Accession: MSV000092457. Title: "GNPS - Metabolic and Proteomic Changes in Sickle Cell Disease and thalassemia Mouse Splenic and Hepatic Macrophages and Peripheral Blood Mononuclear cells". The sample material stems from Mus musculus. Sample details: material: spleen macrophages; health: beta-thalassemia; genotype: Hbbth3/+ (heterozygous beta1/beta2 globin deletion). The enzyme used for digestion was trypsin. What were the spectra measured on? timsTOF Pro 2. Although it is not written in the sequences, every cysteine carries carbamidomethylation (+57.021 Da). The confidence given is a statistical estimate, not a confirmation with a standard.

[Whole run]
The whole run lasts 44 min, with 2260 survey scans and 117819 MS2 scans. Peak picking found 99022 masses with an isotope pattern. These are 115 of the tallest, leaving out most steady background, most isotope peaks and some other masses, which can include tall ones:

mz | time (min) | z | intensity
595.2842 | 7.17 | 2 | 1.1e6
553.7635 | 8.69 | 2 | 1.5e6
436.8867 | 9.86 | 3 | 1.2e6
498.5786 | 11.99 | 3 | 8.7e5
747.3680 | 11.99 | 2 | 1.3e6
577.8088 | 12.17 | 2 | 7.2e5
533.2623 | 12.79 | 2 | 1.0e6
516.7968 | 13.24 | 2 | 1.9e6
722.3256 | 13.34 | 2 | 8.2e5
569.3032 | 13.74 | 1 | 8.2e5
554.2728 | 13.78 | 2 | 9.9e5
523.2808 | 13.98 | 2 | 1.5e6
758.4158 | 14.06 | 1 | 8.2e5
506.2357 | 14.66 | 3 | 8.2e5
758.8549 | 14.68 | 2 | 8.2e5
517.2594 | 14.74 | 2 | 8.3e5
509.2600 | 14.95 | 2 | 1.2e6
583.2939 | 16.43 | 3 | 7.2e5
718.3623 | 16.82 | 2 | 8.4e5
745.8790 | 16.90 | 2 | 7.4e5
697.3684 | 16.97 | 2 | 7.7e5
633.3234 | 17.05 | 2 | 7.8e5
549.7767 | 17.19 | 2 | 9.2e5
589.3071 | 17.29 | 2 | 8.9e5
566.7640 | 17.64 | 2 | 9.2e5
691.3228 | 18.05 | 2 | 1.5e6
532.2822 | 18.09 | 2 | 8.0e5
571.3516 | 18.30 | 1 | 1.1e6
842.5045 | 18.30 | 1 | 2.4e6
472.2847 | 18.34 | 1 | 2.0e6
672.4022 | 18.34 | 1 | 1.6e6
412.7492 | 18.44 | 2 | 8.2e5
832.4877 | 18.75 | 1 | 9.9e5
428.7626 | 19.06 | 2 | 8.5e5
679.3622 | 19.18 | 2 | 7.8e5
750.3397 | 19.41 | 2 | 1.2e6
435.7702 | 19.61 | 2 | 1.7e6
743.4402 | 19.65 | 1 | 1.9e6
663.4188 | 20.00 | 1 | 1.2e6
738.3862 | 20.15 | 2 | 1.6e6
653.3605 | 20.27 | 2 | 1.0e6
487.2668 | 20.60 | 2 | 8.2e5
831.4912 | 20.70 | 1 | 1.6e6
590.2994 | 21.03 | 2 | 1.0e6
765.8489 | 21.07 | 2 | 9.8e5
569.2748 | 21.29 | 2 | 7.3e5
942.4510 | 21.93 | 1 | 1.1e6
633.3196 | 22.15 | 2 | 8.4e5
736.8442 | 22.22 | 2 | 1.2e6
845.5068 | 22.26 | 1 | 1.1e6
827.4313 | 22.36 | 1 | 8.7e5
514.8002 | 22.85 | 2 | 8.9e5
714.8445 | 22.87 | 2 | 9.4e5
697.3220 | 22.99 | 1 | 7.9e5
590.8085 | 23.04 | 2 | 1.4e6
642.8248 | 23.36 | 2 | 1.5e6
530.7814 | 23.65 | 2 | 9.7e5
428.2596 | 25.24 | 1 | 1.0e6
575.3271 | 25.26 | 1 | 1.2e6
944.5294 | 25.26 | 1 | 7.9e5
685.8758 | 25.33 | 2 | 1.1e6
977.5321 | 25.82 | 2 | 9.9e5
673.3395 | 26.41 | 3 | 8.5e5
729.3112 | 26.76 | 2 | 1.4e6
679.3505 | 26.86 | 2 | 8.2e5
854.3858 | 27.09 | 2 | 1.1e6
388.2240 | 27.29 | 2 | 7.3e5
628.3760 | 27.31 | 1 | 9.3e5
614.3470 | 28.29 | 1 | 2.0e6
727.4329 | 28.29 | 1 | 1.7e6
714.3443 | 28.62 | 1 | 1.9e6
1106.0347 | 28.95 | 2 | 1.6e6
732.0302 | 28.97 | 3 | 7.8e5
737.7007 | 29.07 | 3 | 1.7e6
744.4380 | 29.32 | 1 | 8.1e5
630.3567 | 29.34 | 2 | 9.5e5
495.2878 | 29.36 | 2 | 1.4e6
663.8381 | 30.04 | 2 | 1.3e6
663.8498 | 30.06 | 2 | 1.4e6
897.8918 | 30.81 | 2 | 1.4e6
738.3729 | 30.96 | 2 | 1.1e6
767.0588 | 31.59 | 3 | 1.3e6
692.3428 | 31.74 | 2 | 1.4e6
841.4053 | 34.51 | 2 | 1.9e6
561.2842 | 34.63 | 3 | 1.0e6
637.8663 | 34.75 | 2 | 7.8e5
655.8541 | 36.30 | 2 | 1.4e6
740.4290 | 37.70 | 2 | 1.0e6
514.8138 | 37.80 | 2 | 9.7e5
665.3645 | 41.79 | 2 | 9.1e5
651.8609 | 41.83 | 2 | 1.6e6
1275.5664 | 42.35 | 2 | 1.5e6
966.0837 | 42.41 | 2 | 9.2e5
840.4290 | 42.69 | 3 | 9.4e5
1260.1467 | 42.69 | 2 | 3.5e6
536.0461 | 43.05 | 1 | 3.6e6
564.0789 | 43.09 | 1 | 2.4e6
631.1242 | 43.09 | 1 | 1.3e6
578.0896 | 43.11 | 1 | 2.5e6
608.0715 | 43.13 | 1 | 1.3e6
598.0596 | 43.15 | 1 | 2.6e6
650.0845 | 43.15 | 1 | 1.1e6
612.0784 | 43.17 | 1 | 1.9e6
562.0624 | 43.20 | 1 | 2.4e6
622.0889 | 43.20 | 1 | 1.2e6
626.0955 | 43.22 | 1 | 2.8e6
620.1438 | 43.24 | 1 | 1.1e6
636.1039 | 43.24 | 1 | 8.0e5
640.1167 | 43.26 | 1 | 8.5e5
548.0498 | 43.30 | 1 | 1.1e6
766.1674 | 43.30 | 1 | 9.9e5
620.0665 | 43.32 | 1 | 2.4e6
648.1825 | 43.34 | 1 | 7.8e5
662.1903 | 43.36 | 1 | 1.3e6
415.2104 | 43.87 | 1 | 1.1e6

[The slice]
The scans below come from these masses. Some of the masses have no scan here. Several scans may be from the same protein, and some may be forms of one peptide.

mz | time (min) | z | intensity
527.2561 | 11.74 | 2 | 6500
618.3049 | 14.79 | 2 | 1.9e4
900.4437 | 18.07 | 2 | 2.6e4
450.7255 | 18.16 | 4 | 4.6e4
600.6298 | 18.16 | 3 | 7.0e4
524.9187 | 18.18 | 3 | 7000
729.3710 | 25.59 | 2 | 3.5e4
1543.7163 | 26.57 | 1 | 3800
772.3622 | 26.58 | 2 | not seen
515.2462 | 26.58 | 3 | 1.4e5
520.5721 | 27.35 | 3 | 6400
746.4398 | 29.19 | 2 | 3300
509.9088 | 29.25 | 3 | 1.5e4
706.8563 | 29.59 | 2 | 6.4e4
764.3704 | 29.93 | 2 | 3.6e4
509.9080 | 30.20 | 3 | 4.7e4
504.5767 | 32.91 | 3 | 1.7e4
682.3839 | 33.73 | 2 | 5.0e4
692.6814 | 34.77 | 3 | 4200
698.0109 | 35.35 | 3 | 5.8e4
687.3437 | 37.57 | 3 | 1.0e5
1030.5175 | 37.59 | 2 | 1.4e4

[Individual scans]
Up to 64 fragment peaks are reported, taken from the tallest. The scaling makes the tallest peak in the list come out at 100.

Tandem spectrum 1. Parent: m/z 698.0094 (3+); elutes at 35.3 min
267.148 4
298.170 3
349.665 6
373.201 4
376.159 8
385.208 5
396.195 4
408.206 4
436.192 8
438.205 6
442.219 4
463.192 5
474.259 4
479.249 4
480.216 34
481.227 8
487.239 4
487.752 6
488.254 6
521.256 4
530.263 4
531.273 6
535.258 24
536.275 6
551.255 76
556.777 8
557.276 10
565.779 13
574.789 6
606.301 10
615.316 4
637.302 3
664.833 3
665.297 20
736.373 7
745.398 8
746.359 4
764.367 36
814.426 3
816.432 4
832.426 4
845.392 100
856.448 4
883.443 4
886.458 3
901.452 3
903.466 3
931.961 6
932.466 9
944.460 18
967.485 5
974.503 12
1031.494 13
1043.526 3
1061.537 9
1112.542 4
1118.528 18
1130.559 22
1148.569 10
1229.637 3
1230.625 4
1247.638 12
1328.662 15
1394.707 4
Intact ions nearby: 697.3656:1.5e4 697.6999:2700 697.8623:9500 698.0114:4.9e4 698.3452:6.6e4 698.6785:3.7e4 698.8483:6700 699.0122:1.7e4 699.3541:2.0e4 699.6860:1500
Assigned peaks: 349.665 -> y5++, 376.159 -> y2-NH3, 385.208 -> internal-PLSS, 436.192 -> internal-PNSH, 463.192 -> y3-NH3, 480.216 -> y3, 487.752 -> b10++, 488.254 -> b10++ 13C, 531.273 -> b11++, 535.258 -> internal-PNSHV, 551.255 -> y4, 565.779 -> b12-H2O++, 574.789 -> b12++, 615.316 -> b13-H2O++, 637.302 -> a7, 664.833 -> y11++, 665.297 -> b7, 736.373 -> a8, 746.359 -> b8-H2O, 764.367 -> b8, 845.392 -> y6, 883.443 -> y15++, 931.961 -> y16++, 932.466 -> y16++ 13C, 944.460 -> y7, 967.485 -> y17++, 974.503 -> b10, 1031.494 -> y8, 1043.526 -> b11-H2O, 1061.537 -> b11, 1118.528 -> y9, 1130.559 -> b12-H2O, 1148.569 -> b12, 1229.637 -> b13-H2O, 1247.638 -> b13, 1328.662 -> y11, 1394.707 -> b14
Candidates:
* ASAPNSHVPLSSVFFASW[+31.9898]R: probable
Protein: Eosinophil peroxidase (Epx, P49290)

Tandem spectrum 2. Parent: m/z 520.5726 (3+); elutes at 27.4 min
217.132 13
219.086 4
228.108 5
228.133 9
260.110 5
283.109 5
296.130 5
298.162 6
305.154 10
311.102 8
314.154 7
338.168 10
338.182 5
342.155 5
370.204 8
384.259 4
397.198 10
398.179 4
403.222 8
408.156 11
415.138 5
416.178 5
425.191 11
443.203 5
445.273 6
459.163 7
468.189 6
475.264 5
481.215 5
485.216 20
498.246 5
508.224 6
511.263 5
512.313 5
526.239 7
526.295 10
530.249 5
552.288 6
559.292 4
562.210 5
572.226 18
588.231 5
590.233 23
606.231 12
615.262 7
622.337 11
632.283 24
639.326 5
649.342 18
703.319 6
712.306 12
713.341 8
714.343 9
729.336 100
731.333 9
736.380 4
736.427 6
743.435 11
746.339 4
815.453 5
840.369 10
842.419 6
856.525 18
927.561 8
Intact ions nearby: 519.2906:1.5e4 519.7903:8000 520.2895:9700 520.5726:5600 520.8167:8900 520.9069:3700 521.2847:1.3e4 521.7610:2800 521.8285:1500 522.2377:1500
Assigned peaks: 283.109 -> internal-FM[+31.9898]-CO, 311.102 -> internal-FM[+31.9898], 342.155 -> b3, 408.156 -> internal-PFM[+31.9898], 425.191 -> b4-H2O, 443.203 -> b4, 468.189 -> y3-NH3, 485.216 -> y3, 526.239 -> b5-CH4SO, 572.226 -> b5-H2O, 590.233 -> b5, 615.262 -> y4-NH3, 632.283 -> y4, 639.326 -> b6-CH4SO, 703.319 -> b6, 712.306 -> y5-NH3, 729.336 -> y5, 840.369 -> y6-NH3
Candidates:
* FGHTM[+15.9949]LQPFM[+31.9898]FR: probable
Protein: Eosinophil peroxidase (Epx, P49290)

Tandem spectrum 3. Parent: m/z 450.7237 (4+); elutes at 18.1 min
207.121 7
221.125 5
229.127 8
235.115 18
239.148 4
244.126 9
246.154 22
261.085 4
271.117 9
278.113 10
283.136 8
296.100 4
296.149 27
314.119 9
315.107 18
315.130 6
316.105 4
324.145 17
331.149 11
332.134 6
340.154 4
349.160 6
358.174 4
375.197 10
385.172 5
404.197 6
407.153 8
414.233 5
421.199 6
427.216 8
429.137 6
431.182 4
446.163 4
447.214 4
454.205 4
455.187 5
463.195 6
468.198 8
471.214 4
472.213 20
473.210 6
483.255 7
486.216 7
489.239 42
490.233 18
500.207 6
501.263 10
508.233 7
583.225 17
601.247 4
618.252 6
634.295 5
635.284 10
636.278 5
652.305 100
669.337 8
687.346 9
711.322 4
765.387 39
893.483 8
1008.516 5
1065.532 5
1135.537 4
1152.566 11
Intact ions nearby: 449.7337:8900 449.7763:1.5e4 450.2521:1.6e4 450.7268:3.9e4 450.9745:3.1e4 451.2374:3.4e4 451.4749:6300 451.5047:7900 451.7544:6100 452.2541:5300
Assigned peaks: 229.127 -> y2-NH3, 244.126 -> internal-DK, 246.154 -> y2, 278.113 -> internal-YN, 296.149 -> internal-HW-CO, 315.130 -> internal-NEA, 324.145 -> internal-HW, 349.160 -> internal-NPH, 358.174 -> y3-NH3, 375.197 -> y3, 407.153 -> internal-YNE, 414.233 -> internal-GDKL, 421.199 -> internal-PHW, 446.163 -> internal-WSGD, 454.205 -> b8++, 468.198 -> internal-HWSG, 472.213 -> y4-NH3, 489.239 -> y4, 508.233 -> internal-PHWS, 634.295 -> y5-H2O, 635.284 -> y5-NH3, 652.305 -> y5, 765.387 -> y6, 893.483 -> y7, 1008.516 -> y8, 1065.532 -> y9, 1135.537 -> y10-NH3, 1152.566 -> y10
Candidates:
* LNPHWSGDKLYNEAR: secure
Protein: Eosinophil peroxidase (Epx, P49290)

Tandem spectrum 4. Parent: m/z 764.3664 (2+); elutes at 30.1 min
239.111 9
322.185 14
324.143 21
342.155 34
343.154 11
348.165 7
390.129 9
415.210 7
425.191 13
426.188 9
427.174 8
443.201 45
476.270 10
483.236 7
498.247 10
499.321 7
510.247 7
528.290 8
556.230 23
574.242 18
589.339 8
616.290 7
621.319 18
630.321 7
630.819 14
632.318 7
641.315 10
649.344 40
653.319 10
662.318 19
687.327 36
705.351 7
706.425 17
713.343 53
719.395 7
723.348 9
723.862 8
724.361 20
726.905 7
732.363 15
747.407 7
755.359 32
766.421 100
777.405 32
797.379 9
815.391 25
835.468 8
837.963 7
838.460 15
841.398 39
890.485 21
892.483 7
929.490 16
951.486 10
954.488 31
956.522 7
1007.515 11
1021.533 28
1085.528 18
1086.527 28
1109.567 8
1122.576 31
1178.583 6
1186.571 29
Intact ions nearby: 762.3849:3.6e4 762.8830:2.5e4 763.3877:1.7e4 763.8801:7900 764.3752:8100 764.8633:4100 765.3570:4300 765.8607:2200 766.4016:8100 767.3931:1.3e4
Assigned peaks: 322.185 -> y2, 324.143 -> b3-H2O, 342.155 -> b3, 415.210 -> a4, 425.191 -> b4-H2O, 427.174 -> internal-GHTM, 443.201 -> b4, 483.236 -> internal-HTML, 556.230 -> b5-H2O, 574.242 -> b5, 616.290 -> y4, 630.321 -> y10-CH4SO++, 649.344 -> y5-CH4SO, 653.319 -> y10-H2O++, 662.318 -> y10++, 687.327 -> b6, 713.343 -> y5, 732.363 -> precursor-CH4SO++, 755.359 -> precursor-H2O++, 777.405 -> y6-CH4SO, 797.379 -> b7-H2O, 815.391 -> b7, 841.398 -> y6, 890.485 -> y7-CH4SO, 954.488 -> y7, 1085.528 -> y8, 1122.576 -> y9-CH4SO, 1186.571 -> y9
Candidates:
* FGHTMLQPFM[+15.9949]FR: secure
Protein: Eosinophil peroxidase (Epx, P49290)

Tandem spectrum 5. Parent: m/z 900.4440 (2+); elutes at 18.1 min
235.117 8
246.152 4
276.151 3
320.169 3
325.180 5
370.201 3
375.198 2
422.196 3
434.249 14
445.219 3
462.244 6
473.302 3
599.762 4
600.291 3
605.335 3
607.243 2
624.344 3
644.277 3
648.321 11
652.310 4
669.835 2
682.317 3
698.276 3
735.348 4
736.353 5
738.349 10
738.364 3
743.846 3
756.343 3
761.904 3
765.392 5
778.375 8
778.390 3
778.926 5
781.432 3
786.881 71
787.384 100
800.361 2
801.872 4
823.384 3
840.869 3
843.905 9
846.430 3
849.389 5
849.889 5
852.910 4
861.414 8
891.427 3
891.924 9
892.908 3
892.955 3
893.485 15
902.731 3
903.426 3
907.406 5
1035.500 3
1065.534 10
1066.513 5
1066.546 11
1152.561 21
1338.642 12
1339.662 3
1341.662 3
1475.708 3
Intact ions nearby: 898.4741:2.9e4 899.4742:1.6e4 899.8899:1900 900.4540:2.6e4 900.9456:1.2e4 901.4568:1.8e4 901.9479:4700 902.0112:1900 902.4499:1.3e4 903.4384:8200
The same neutral mass as scan 3, in a different charge state and at about the same time. Recurring here: scan 3's y2, y3, y5, y6, y7, y9 and y10.
Assigned peaks: 235.117 -> internal-PH, 246.152 -> y2, 375.198 -> y3, 434.249 -> a4, 445.219 -> b4-NH3, 462.244 -> b4, 648.321 -> b5, 652.310 -> y5, 669.835 -> y11++, 735.348 -> b6, 738.349 -> y12++, 765.392 -> y6, 778.375 -> y13-NH3++, 786.881 -> y13++, 787.384 -> y13++ 13C, 843.905 -> y14++, 891.427 -> precursor-H2O++, 891.924 -> precursor-NH3++, 893.485 -> y7, 907.406 -> b8, 1035.500 -> b9, 1065.534 -> y9, 1066.546 -> y9 13C, 1152.561 -> y10, 1338.642 -> y11, 1475.708 -> y12
Candidates:
* LNPHWSGDKLYNEAR: secure
Protein: Eosinophil peroxidase (Epx, P49290)

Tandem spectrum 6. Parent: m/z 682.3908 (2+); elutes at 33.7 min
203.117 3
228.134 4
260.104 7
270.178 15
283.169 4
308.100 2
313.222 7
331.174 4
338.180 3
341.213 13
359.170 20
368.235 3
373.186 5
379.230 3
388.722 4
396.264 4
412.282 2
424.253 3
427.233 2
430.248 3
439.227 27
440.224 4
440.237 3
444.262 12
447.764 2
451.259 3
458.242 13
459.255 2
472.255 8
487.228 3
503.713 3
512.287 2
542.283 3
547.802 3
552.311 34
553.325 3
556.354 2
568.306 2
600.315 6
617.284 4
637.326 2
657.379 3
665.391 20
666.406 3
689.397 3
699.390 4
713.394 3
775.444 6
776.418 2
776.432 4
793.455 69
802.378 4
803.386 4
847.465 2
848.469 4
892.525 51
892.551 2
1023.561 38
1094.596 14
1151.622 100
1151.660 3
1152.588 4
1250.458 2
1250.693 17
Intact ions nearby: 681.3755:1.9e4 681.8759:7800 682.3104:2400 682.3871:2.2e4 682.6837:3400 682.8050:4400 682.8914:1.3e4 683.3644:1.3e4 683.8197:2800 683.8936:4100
Assigned peaks: 228.134 -> internal-VQ, 260.104 -> internal-GAM, 270.178 -> b3, 313.222 -> a4, 338.180 -> y2, 341.213 -> b4, 359.170 -> internal-MVQ, 388.722 -> y6-NH3++, 439.227 -> y3, 444.262 -> a5, 472.255 -> b5, 512.287 -> y8++, 547.802 -> y9++, 552.311 -> y4, 553.325 -> b6-H2O, 665.391 -> y5, 699.390 -> b7, 775.444 -> y6-H2O, 776.432 -> y6-NH3, 793.455 -> y6, 892.525 -> y7, 1023.561 -> y8, 1094.596 -> y9, 1151.622 -> y10, 1250.693 -> y11
Candidates:
* IVGAMVQIITYR: secure
Protein: Eosinophil peroxidase (Epx, P49290) (or a close relative)

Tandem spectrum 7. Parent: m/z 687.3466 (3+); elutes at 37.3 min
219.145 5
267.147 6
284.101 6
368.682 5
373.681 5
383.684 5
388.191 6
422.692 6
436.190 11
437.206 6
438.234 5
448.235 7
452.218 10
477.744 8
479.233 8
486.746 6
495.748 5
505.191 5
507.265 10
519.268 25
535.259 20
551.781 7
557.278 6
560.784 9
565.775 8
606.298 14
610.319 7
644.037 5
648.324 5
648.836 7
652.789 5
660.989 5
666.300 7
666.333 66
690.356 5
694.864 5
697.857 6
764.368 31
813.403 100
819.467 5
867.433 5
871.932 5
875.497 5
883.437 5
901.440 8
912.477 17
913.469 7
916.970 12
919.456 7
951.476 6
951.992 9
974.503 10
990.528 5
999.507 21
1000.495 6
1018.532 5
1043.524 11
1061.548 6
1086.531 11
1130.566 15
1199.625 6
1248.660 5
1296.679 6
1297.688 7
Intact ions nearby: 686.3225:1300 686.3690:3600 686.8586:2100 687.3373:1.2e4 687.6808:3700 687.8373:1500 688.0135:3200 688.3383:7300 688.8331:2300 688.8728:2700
Relative to scan 1, the neutral mass is about 31.99 Da lighter. Recurring here: scan 1's b8, b10 and b11. Shifted by that mass: scan 1's y3 to 448.235, y4 to 519.268, y6 to 813.403, y7 to 912.477, y8 to 999.507.
Assigned peaks: 373.681 -> b8-H2O++, 436.190 -> internal-PNSH, 448.235 -> y3, 519.268 -> y4, 535.259 -> y9-NH3++, 565.775 -> b12-H2O++, 648.324 -> y5-H2O, 648.836 -> y11++, 666.333 -> y5, 697.857 -> b14++, 764.368 -> b8, 813.403 -> y6, 867.433 -> y15++, 912.477 -> y7, 951.476 -> y17++, 974.503 -> b10, 999.507 -> y8, 1043.524 -> b11-H2O, 1061.548 -> b11, 1086.531 -> y9, 1130.566 -> b12-H2O, 1199.625 -> y10, 1296.679 -> y11, 1297.688 -> y11 13C
Candidates:
* ASAPNSHVPLSSVFFASWR: secure
Protein: Eosinophil peroxidase (Epx, P49290)

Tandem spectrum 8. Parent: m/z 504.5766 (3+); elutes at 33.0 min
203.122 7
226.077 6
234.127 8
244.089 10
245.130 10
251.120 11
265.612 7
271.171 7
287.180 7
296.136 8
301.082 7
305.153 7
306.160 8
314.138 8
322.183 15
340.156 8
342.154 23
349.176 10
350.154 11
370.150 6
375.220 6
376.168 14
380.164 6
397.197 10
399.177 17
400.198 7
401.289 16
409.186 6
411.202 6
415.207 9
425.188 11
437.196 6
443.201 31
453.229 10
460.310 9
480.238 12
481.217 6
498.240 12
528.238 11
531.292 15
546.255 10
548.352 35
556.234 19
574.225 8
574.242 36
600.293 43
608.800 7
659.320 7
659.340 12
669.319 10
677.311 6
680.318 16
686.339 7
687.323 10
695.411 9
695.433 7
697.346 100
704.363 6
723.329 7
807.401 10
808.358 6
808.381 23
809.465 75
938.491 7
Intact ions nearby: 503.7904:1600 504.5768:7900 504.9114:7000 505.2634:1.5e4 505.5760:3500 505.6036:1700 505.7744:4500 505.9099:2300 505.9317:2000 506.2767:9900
Relative to scan 4, this peptide measures about 16.01 Da lighter. The peaks in common include that scan's b3, b4, b5, b6 and y2. Shifted by that mass: scan 4's y4 to 600.293, y5 to 697.346, y7 to 938.491.
Assigned peaks: 245.130 -> internal-ML, 296.136 -> internal-GHT, 322.183 -> y2, 342.154 -> b3, 349.176 -> y5++, 370.150 -> internal-HTM, 376.168 -> internal-PFM, 415.207 -> a4, 425.188 -> b4-H2O, 443.201 -> b4, 453.229 -> y3, 556.234 -> b5-H2O, 574.242 -> b5, 600.293 -> y4, 680.318 -> y5-NH3, 687.323 -> b6, 697.346 -> y5, 808.381 -> y6-NH3, 938.491 -> y7
Candidates:
* FGHTMLQPFMFR: secure
Protein: Eosinophil peroxidase (Epx, P49290)

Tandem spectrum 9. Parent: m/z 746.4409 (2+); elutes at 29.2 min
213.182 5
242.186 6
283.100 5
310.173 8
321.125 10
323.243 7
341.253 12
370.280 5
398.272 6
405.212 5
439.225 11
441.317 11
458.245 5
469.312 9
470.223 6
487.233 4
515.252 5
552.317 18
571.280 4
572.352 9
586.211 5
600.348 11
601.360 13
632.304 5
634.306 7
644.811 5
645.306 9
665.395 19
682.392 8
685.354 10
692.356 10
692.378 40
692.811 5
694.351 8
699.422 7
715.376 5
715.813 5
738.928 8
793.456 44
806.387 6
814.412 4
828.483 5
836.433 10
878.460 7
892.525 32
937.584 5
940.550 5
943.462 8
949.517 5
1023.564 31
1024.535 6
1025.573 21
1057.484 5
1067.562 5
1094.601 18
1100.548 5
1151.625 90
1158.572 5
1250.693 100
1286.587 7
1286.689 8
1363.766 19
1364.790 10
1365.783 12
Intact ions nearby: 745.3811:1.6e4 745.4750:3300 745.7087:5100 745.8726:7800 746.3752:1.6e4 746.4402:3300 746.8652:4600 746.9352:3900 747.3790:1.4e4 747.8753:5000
Compared with scan 6, this peptide measures about 128.10 Da heavier. Shared peaks include that scan's y4, y5, y6, y7, y8, y9, y10 and y11. Shifted by that mass: that scan's b3 to 398.272 (b4 here), b4 to 469.312 (b5 here), b5 to 600.348 (b6 here).
Assigned peaks: 242.186 -> b2, 323.243 -> b3-H2O, 341.253 -> b3, 370.280 -> a4, 398.272 -> b4, 439.225 -> y3, 441.317 -> a5, 469.312 -> b5, 552.317 -> y4, 600.348 -> b6, 665.395 -> y5, 682.392 -> y12++, 699.422 -> b7, 793.456 -> y6, 892.525 -> y7, 940.550 -> b9, 1023.564 -> y8, 1094.601 -> y9, 1151.625 -> y10, 1250.693 -> y11, 1363.766 -> y12
Candidates:
* KIVGAMVQIITYR: secure
Protein: Eosinophil peroxidase (Epx, P49290) (or a close relative)

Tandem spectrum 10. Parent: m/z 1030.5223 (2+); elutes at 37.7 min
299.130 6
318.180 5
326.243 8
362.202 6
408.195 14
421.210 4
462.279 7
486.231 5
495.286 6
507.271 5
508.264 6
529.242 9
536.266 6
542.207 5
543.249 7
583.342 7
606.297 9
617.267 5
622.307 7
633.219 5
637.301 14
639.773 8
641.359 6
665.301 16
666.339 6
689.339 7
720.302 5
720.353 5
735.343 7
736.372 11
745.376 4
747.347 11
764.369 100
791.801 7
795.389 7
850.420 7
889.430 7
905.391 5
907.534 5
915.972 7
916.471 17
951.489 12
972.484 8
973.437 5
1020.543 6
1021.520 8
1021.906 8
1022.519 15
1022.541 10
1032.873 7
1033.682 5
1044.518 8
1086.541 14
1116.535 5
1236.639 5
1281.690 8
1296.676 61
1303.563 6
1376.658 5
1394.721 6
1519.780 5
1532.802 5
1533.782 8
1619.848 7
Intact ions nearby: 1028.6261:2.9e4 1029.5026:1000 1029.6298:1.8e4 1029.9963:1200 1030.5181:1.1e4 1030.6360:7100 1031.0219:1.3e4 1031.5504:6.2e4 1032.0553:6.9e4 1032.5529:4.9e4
The same neutral mass as scan 7, at another charge and at about the same time. The peaks in common include scan 7's b8, y5, y9, y11 and y17++.
Assigned peaks: 421.210 -> internal-SSVF, 665.301 -> b7, 666.339 -> y5, 689.339 -> b14-NH3++, 736.372 -> a8, 747.347 -> b8-NH3, 764.369 -> b8, 795.389 -> y6-H2O, 850.420 -> b17++, 915.972 -> y16++, 951.489 -> y17++, 1021.520 -> precursor-H2O++, 1044.518 -> b11-NH3, 1086.541 -> y9, 1296.676 -> y11, 1394.721 -> b14, 1532.802 -> y13, 1619.848 -> y14
Candidates:
* ASAPNSHVPLSSVFFASWR: secure
Protein: Eosinophil peroxidase (Epx, P49290)

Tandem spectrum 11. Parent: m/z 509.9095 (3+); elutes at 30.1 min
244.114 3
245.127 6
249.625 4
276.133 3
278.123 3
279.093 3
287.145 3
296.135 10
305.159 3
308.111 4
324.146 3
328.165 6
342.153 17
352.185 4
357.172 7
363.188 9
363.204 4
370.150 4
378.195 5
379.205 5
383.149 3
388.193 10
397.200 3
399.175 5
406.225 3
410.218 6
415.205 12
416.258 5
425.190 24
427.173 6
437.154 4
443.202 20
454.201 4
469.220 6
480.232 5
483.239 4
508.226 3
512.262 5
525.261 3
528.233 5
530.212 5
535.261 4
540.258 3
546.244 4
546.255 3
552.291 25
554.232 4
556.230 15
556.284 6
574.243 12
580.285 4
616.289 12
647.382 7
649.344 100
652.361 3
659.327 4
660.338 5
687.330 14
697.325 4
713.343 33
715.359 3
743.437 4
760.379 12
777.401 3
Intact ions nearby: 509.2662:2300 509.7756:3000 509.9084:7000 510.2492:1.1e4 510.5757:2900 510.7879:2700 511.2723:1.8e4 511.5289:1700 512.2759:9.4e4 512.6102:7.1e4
Same neutral mass as scan 4, in a different charge state and at about the same time. The peaks in common include that scan's b3, b4, b5, b6, y4 and y5.
Assigned peaks: 278.123 -> internal-GHT-H2O, 296.135 -> internal-GHT, 305.159 -> y2-NH3, 324.146 -> b3-H2O, 342.153 -> b3, 357.172 -> y5++, 415.205 -> a4, 425.190 -> b4-H2O, 427.173 -> internal-GHTM, 443.202 -> b4, 469.220 -> y3, 483.239 -> internal-HTML, 546.244 -> a5, 552.291 -> y4-CH4SO, 556.230 -> b5-H2O, 574.243 -> b5, 616.289 -> y4, 649.344 -> y5-CH4SO, 659.327 -> a6, 687.330 -> b6, 713.343 -> y5, 777.401 -> y6-CH4SO
Candidates:
* FGHTMLQPFM[+15.9949]FR: secure
Protein: Eosinophil peroxidase (Epx, P49290)

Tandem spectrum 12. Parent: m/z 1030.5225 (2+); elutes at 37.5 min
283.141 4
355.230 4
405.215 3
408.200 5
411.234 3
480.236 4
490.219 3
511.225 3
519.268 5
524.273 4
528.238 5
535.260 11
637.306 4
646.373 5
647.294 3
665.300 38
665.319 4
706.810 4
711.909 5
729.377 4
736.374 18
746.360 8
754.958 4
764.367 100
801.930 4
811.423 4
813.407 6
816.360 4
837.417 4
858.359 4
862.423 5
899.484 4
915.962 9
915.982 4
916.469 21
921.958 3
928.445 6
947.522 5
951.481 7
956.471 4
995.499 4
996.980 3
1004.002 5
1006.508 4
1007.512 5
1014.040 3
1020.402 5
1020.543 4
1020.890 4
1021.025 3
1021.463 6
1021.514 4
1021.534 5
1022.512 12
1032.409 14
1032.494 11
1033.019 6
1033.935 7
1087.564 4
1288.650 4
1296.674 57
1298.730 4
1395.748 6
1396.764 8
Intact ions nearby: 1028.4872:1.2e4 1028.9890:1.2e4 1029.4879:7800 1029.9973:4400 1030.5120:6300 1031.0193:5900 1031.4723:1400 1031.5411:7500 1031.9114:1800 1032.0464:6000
The same precursor as scan 10 and at about the same time. Shared peaks include scan 10's b7, b8, y11, y16++ and y17++.
Assigned peaks: 283.141 -> internal-APN, 519.268 -> y4, 528.238 -> b6, 535.260 -> y9-NH3++, 637.306 -> a7, 647.294 -> b7-H2O, 665.300 -> b7, 736.374 -> a8, 746.360 -> b8-H2O, 764.367 -> b8, 813.407 -> y6, 915.962 -> y16++, 951.481 -> y17++, 1021.514 -> precursor-H2O++, 1296.674 -> y11, 1395.748 -> y12
Candidates:
* ASAPNSHVPLSSVFFASWR: probable
Protein: Eosinophil peroxidase (Epx, P49290)

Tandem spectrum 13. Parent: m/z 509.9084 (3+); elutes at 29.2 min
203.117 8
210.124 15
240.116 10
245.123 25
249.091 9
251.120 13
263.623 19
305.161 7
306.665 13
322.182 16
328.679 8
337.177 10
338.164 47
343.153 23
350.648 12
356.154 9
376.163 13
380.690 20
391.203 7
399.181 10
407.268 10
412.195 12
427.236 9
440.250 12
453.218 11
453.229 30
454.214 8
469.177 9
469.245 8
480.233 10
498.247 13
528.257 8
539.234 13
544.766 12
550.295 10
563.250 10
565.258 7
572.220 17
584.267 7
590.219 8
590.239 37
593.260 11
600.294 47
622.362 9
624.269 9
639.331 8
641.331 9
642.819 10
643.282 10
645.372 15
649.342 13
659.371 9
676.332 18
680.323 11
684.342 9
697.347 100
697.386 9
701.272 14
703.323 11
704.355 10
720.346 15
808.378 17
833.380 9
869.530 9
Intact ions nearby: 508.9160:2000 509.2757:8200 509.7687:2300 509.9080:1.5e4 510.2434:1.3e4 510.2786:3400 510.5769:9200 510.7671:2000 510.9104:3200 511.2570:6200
Relative to scan 8, the neutral mass is about 16.00 Da heavier. Shared peaks include scan 8's y2, y3, y4 and y5. Shifted by that mass: scan 8's b5 to 590.239, b6 to 703.323.
Assigned peaks: 305.161 -> y2-NH3, 322.182 -> y2, 453.229 -> y3, 590.239 -> b5, 600.294 -> y4, 680.323 -> y5-NH3, 697.347 -> y5, 703.323 -> b6, 808.378 -> y6-NH3
Candidates:
* FGHTM[+15.9949]LQPFMFR: secure
Protein: Eosinophil peroxidase (Epx, P49290)

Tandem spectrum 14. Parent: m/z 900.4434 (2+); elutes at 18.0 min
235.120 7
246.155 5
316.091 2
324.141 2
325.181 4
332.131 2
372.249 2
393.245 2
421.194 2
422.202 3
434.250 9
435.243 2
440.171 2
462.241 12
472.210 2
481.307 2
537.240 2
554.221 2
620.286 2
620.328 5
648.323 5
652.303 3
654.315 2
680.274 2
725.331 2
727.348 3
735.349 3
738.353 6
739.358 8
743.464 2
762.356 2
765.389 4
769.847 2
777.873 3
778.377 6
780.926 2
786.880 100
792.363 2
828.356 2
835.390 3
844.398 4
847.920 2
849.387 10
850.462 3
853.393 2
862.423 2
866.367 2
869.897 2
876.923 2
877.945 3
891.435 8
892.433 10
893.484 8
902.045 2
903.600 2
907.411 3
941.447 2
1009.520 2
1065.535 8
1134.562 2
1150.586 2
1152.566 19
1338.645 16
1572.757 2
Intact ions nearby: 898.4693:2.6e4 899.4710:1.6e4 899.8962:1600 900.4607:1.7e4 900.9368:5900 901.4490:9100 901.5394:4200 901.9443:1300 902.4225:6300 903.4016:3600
The same precursor as scan 5 and at about the same time. The peaks in common include that scan's y5, y6, y7, y9, y10, y11, y12++ and y13++.
Assigned peaks: 235.120 -> internal-PH, 246.155 -> y2, 325.181 -> b3, 421.194 -> internal-PHW, 434.250 -> a4, 462.241 -> b4, 472.210 -> y4-NH3, 620.328 -> a5, 648.323 -> b5, 652.303 -> y5, 680.274 -> internal-PHWSGD, 735.349 -> b6, 738.353 -> y12++, 765.389 -> y6, 777.873 -> b13++, 778.377 -> y13-NH3++, 786.880 -> y13++, 792.363 -> b7, 835.390 -> y14-NH3++, 891.435 -> precursor-H2O++, 893.484 -> y7, 907.411 -> b8, 1065.535 -> y9, 1134.562 -> y10-H2O, 1152.566 -> y10, 1338.645 -> y11, 1572.757 -> y13
Candidates:
* LNPHWSGDKLYNEAR: secure
Protein: Eosinophil peroxidase (Epx, P49290)

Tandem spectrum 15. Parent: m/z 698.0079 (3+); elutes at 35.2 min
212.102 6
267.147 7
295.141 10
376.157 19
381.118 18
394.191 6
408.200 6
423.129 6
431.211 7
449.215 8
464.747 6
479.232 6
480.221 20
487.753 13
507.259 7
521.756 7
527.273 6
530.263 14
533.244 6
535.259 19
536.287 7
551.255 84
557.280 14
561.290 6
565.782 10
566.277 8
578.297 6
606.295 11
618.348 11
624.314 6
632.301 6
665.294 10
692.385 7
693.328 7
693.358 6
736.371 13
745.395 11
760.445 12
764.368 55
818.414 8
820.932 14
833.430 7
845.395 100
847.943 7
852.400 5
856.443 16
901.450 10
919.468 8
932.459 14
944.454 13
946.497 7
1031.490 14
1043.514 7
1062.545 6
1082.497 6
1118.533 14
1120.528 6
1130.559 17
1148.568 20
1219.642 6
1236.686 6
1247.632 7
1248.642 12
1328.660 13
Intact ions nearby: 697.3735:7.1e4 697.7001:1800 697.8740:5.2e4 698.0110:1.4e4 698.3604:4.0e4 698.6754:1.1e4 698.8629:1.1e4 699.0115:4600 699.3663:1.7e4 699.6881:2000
The same precursor as scan 1 and at about the same time. Recurring here: scan 1's b13, y3, y4, y6, y7, y8, y9 and y11.
Assigned peaks: 212.102 -> b3-H2O, 267.147 -> internal-FF-CO, 295.141 -> internal-FF, 376.157 -> y2-NH3, 431.211 -> b9++, 480.221 -> y3, 487.753 -> b10++, 533.244 -> y4-H2O, 535.259 -> internal-PNSHV, 551.255 -> y4, 565.782 -> b12-H2O++, 566.277 -> b12-NH3++, 624.314 -> b13++, 665.294 -> b7, 736.371 -> a8, 764.368 -> b8, 845.395 -> y6, 944.454 -> y7, 1031.490 -> y8, 1043.514 -> b11-H2O, 1118.533 -> y9, 1130.559 -> b12-H2O, 1148.568 -> b12, 1219.642 -> a13, 1247.632 -> b13, 1328.660 -> y11
Candidates:
* ASAPNSHVPLSSVFFASW[+31.9898]R: probable
Protein: Eosinophil peroxidase (Epx, P49290)

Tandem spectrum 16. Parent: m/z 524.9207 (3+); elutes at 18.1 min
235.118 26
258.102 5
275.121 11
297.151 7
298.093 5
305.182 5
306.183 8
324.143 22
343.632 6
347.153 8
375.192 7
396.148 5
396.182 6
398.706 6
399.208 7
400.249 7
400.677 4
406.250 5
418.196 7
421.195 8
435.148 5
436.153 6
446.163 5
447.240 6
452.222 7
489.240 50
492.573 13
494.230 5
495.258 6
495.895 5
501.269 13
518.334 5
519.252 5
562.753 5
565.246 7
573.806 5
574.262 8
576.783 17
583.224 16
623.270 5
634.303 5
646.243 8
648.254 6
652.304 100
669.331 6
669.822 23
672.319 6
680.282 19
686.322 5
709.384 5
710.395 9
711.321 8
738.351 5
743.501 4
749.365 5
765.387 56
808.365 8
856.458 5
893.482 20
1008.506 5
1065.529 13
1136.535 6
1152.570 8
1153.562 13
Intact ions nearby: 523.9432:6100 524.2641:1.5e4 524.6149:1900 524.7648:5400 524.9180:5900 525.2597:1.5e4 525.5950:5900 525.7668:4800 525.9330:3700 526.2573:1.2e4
Against scan 3, the neutral mass is about 227.13 Da lighter. The two peak together, so the shorter may have broken off the longer in the ion source. Shared peaks include that scan's y3, y4, y5, y6, y7, y8, y9 and y10.
Assigned peaks: 235.118 -> b2, 324.143 -> internal-HW, 375.192 -> y3, 396.182 -> b7-NH3++, 421.195 -> b3, 446.163 -> internal-WSGD, 447.240 -> y7++, 452.222 -> b8-H2O++, 489.240 -> y4, 492.573 -> y12+++, 519.252 -> precursor-NH3+++, 565.246 -> b5, 576.783 -> y10++, 652.304 -> y5, 669.822 -> y11++, 680.282 -> b6, 738.351 -> y12++, 765.387 -> y6, 808.365 -> b7, 893.482 -> y7, 1008.506 -> y8, 1065.529 -> y9, 1152.570 -> y10
Candidates:
* PHWSGDKLYNEAR: secure
Protein: Eosinophil peroxidase (Epx, P49290)

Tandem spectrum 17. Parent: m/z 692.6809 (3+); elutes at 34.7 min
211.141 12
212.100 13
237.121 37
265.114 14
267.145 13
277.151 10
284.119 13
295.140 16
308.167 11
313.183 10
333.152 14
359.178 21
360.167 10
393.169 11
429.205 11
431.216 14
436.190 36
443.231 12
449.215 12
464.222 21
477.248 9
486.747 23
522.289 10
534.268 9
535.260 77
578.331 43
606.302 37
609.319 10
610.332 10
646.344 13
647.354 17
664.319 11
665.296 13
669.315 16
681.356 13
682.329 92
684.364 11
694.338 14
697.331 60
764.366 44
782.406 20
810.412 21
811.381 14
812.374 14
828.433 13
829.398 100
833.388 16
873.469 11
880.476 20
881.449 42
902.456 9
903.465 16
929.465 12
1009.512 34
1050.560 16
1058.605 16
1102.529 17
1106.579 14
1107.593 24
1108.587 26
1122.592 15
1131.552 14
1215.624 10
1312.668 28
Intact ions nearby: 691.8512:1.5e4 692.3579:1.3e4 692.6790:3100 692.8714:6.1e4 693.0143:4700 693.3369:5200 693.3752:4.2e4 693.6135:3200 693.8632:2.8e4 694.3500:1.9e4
Assigned peaks: 212.100 -> b3-H2O, 333.152 -> b7++, 360.167 -> y2-NH3, 431.216 -> b9++, 436.190 -> internal-PNSH, 464.222 -> y3, 535.260 -> y4, 664.319 -> y5-H2O, 665.296 -> b7, 682.329 -> y5, 764.366 -> b8, 811.381 -> y6-H2O, 812.374 -> y6-NH3, 829.398 -> y6, 1102.529 -> y9, 1131.552 -> b12-NH3, 1215.624 -> y10, 1312.668 -> y11
Candidates:
* ASAPNSHVPLSSVFFASW[+15.9949]R: uncertain
Protein: Eosinophil peroxidase (Epx, P49290), if the peptide is right

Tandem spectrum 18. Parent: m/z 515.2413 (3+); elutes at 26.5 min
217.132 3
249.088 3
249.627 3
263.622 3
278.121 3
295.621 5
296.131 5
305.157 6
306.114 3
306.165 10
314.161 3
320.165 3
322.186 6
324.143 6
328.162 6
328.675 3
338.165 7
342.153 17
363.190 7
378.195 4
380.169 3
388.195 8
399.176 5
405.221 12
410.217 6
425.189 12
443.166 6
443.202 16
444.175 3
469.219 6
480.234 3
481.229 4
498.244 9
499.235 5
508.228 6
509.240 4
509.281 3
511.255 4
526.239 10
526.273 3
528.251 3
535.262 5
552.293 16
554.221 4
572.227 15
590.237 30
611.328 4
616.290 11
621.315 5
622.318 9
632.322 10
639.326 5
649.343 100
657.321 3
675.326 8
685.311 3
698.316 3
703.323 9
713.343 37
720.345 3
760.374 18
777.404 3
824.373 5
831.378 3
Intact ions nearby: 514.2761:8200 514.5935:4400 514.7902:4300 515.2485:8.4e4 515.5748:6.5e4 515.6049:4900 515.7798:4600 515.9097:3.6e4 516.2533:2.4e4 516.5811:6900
Compared with scan 4, the neutral mass is about 15.98 Da heavier. Shared peaks include scan 4's b3, b4, y2, y4 and y5. Shifted by that mass: that scan's b5 to 590.237, b6 to 703.323, b7 to 831.378.
Assigned peaks: 295.621 -> b5++, 305.157 -> y2-NH3, 314.161 -> a3, 322.186 -> y2, 324.143 -> b3-H2O, 342.153 -> b3, 405.221 -> y3-CH4SO, 425.189 -> b4-H2O, 443.166 -> internal-GHTM[+15.9949], 443.202 -> b4, 469.219 -> y3, 509.240 -> precursor-H2O+++, 526.239 -> b5-CH4SO, 552.293 -> y4-CH4SO, 572.227 -> b5-H2O, 590.237 -> b5, 616.290 -> y4, 639.326 -> b6-CH4SO, 649.343 -> y5-CH4SO, 675.326 -> a6, 685.311 -> b11++, 703.323 -> b6, 713.343 -> y5, 777.404 -> y6-CH4SO, 824.373 -> y6-NH3, 831.378 -> b7
Candidates:
* FGHTM[+15.9949]LQPFM[+15.9949]FR: secure
Protein: Eosinophil peroxidase (Epx, P49290)

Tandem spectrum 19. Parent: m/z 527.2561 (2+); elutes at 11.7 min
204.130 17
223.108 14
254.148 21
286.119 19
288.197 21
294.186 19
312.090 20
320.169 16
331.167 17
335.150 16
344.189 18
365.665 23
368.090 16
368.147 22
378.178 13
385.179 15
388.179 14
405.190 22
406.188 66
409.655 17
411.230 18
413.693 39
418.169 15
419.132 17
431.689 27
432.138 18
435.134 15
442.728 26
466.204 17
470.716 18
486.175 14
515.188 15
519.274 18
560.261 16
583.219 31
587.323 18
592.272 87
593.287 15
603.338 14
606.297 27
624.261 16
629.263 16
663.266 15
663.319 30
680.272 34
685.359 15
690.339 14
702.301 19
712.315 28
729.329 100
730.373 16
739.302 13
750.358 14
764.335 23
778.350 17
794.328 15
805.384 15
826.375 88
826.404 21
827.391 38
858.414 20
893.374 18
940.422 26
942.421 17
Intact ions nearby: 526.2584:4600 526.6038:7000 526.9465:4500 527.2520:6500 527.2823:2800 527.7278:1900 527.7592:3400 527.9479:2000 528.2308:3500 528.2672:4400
Relative to scan 14, this peptide measures about 746.37 Da lighter. Shifted by that mass, divided by the ion's charge: scan 14's y10 to 406.188 (y4 here), y11 to 592.272 (y5 here), y13 to 826.375 (y7 here), y13++ to 413.693 (y7++ here).
Assigned peaks: 223.108 -> b4-NH3++, 388.179 -> y4-H2O, 406.188 -> y4, 413.693 -> y7++, 470.716 -> y8++, 592.272 -> y5, 680.272 -> internal-PHWSGD, 712.315 -> y6-NH3, 729.329 -> y6, 826.375 -> y7, 940.422 -> y8
Candidates:
* LNPHWSGDK: secure
Protein: Eosinophil peroxidase (Epx, P49290)

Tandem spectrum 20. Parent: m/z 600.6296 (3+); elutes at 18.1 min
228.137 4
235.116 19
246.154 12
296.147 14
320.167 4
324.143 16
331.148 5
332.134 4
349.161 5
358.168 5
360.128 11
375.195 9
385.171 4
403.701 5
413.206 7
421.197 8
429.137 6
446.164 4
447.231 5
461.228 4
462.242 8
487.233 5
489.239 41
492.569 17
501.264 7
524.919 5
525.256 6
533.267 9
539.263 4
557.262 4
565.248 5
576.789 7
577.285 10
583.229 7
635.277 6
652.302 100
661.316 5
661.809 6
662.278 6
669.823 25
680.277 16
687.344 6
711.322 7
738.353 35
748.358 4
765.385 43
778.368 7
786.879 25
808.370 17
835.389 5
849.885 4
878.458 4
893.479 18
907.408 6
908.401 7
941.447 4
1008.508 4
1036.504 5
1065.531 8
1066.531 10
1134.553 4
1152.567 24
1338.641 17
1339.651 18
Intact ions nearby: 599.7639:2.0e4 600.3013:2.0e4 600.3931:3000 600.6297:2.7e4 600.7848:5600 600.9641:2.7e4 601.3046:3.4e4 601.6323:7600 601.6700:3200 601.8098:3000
Same neutral mass as scan 3, in a different charge state and at about the same time. Shared peaks include scan 3's y3, y4, y5, y6, y7, y8, y9 and y10.
Assigned peaks: 228.137 -> b2, 235.116 -> internal-PH, 246.154 -> y2, 296.147 -> internal-HW-CO, 324.143 -> internal-HW, 349.161 -> internal-NPH, 358.168 -> y3-NH3, 375.195 -> y3, 421.197 -> internal-PHW, 446.164 -> internal-WSGD, 462.242 -> b4, 489.239 -> y4, 492.569 -> y12+++, 524.919 -> y13+++, 525.256 -> y13+++ 13C, 533.267 -> y9++, 565.248 -> internal-PHWSG, 576.789 -> y10++, 635.277 -> y5-NH3, 652.302 -> y5, 661.316 -> y11-NH3++, 669.823 -> y11++, 680.277 -> internal-PHWSGD, 738.353 -> y12++, 748.358 -> y6-NH3, 765.385 -> y6, 778.368 -> y13-NH3++, 786.879 -> y13++, 835.389 -> y14-NH3++, 893.479 -> y7, 907.408 -> b8, 1008.508 -> y8, 1065.531 -> y9, 1066.531 -> y9 13C, 1134.553 -> y10-H2O, 1152.567 -> y10, 1338.641 -> y11, 1339.651 -> y11 13C
Candidates:
* LNPHWSGDKLYNEAR: secure
Protein: Eosinophil peroxidase (Epx, P49290)

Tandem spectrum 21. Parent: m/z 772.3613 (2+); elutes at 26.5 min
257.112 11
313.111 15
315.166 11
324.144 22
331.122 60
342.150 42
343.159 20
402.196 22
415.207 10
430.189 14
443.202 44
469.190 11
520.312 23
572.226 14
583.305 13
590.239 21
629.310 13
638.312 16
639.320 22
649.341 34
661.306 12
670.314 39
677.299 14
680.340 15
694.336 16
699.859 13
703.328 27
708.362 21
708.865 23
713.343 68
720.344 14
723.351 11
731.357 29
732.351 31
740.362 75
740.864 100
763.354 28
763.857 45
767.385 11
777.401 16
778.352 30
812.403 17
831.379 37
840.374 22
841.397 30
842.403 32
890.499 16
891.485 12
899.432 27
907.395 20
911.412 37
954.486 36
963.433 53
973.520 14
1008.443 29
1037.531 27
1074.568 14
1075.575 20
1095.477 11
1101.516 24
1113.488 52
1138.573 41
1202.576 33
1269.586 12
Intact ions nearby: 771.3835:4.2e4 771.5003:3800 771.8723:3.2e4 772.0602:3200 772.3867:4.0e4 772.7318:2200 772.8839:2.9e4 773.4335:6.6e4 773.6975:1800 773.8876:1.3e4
The same neutral mass as scan 18, at another charge and at about the same time. Shared peaks include that scan's b3, b4, b5, b6, b7 and y5.
Assigned peaks: 324.144 -> b3-H2O, 342.150 -> b3, 343.159 -> b6-H2O++, 415.207 -> a4, 443.202 -> b4, 572.226 -> b5-H2O, 590.239 -> b5, 638.312 -> y10-CH4SO++, 639.320 -> b6-CH4SO, 649.341 -> y5-CH4SO, 661.306 -> y10-H2O++, 670.314 -> y10++, 703.328 -> b6, 713.343 -> y5, 740.362 -> precursor-CH4SO++, 740.864 -> precursor-CH4SO++ 13C, 763.354 -> precursor-H2O++, 763.857 -> precursor-NH3++, 767.385 -> b7-CH4SO, 777.401 -> y6-CH4SO, 831.379 -> b7, 841.397 -> y6, 842.403 -> y6 13C, 911.412 -> b8-NH3, 954.486 -> y7, 1101.516 -> y8, 1138.573 -> y9-CH4SO, 1202.576 -> y9
Candidates:
* FGHTM[+15.9949]LQPFM[+15.9949]FR: secure
Protein: Eosinophil peroxidase (Epx, P49290)

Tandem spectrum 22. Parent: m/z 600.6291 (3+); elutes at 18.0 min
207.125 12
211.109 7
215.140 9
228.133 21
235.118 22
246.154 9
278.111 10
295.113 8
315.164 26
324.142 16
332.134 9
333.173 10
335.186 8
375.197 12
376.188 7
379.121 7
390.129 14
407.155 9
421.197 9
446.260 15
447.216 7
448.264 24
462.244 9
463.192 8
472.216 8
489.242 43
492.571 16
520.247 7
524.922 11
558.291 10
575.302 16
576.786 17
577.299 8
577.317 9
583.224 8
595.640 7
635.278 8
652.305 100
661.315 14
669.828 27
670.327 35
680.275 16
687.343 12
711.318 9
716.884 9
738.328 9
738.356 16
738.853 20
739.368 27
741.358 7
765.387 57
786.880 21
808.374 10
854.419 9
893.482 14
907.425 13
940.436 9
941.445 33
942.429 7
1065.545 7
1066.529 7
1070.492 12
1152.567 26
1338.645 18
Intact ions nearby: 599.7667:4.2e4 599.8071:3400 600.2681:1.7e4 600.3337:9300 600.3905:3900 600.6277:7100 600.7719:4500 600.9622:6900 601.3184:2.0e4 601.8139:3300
The same neutral mass as scan 3, in a different charge state and at about the same time. Recurring here: scan 3's y2, y3, y4, y5, y6, y7, y9 and y10.
Assigned peaks: 207.125 -> internal-PH-CO, 211.109 -> b2-NH3, 228.133 -> b2, 235.118 -> internal-PH, 246.154 -> y2, 278.111 -> internal-YN, 375.197 -> y3, 407.155 -> internal-YNE, 421.197 -> internal-PHW, 462.244 -> b4, 472.216 -> y4-NH3, 489.242 -> y4, 492.571 -> y12+++, 524.922 -> y13+++, 576.786 -> y10++, 635.278 -> y5-NH3, 652.305 -> y5, 661.315 -> y11-NH3++, 669.828 -> y11++, 670.327 -> y11++ 13C, 680.275 -> internal-PHWSGD, 738.356 -> y12++, 738.853 -> y12++ 13C, 765.387 -> y6, 786.880 -> y13++, 893.482 -> y7, 1065.545 -> y9, 1152.567 -> y10, 1338.645 -> y11
Candidates:
* LNPHWSGDKLYNEAR: secure
Protein: Eosinophil peroxidase (Epx, P49290)

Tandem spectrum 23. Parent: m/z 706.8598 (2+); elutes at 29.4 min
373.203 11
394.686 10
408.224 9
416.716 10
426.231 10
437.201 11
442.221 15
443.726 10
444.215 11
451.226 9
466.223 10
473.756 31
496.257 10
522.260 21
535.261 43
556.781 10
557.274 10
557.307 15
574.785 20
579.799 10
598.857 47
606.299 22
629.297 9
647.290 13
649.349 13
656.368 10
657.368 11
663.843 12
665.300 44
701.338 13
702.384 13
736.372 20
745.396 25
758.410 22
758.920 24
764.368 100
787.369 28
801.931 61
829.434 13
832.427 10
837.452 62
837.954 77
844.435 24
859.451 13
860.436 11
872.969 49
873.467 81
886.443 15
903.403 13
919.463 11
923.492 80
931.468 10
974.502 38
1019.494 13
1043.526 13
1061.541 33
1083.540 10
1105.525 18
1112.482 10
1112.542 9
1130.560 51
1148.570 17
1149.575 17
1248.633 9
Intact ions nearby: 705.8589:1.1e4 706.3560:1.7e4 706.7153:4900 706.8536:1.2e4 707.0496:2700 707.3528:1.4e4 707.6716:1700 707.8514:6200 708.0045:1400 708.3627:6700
Relative to scan 7, the neutral mass is about 647.31 Da lighter. The peaks in common include scan 7's b8, b10 and b11.
Assigned peaks: 522.260 -> b11-H2O++, 535.261 -> y10-NH3++, 574.785 -> b12++, 647.290 -> b7-H2O, 649.349 -> y6, 665.300 -> b7, 736.372 -> a8, 764.368 -> b8, 974.502 -> b10, 1043.526 -> b11-H2O, 1061.541 -> b11, 1130.560 -> b12-H2O, 1148.570 -> b12, 1149.575 -> b12 13C
Candidates:
* ASAPNSHVPLSSVF: probable
Protein: Eosinophil peroxidase (Epx, P49290)

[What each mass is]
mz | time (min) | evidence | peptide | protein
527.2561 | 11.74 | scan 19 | LNPHWSGDK | Epx
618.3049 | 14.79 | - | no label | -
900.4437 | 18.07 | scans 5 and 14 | LNPHWSGDKLYNEAR | Epx
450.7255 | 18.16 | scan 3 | LNPHWSGDKLYNEAR | Epx
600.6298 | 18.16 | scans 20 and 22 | LNPHWSGDKLYNEAR | Epx
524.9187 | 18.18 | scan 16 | PHWSGDKLYNEAR | Epx
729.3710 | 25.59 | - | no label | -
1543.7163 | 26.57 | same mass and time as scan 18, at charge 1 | FGHTM[+15.9949]LQPFM[+15.9949]FR | Epx
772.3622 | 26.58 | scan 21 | FGHTM[+15.9949]LQPFM[+15.9949]FR | Epx
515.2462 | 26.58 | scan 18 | FGHTM[+15.9949]LQPFM[+15.9949]FR | Epx
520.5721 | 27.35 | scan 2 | FGHTM[+15.9949]LQPFM[+31.9898]FR | Epx
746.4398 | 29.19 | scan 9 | KIVGAMVQIITYR | Epx (or a close relative)
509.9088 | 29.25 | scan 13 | FGHTM[+15.9949]LQPFMFR | Epx
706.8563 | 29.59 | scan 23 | ASAPNSHVPLSSVF | Epx
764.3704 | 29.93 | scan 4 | FGHTMLQPFM[+15.9949]FR | Epx
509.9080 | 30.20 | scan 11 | FGHTMLQPFM[+15.9949]FR | Epx
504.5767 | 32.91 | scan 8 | FGHTMLQPFMFR | Epx
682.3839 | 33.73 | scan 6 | IVGAMVQIITYR | Epx (or a close relative)
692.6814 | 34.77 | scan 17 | ASAPNSHVPLSSVFFASW[+15.9949]R (only a guess) | Epx, if the peptide is right
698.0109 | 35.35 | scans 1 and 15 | ASAPNSHVPLSSVFFASW[+31.9898]R | Epx
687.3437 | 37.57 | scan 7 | ASAPNSHVPLSSVFFASWR | Epx
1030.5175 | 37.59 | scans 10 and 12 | ASAPNSHVPLSSVFFASWR | Epx

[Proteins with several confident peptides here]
- Scans 1, 2, 3, 4, 5, 6, 7, 8, 9, 10, 11, 12, 13, 14, 15, 16, 18, 19, 20, 21, 22 and 23: 8 peptides of Eosinophil peroxidase (Epx, P49290). These scans cover residues 406-433, 473-484 and 491-509 of its 716 residues. 2 of the peptides could also come from a close relative. Scan 17 may belong here too.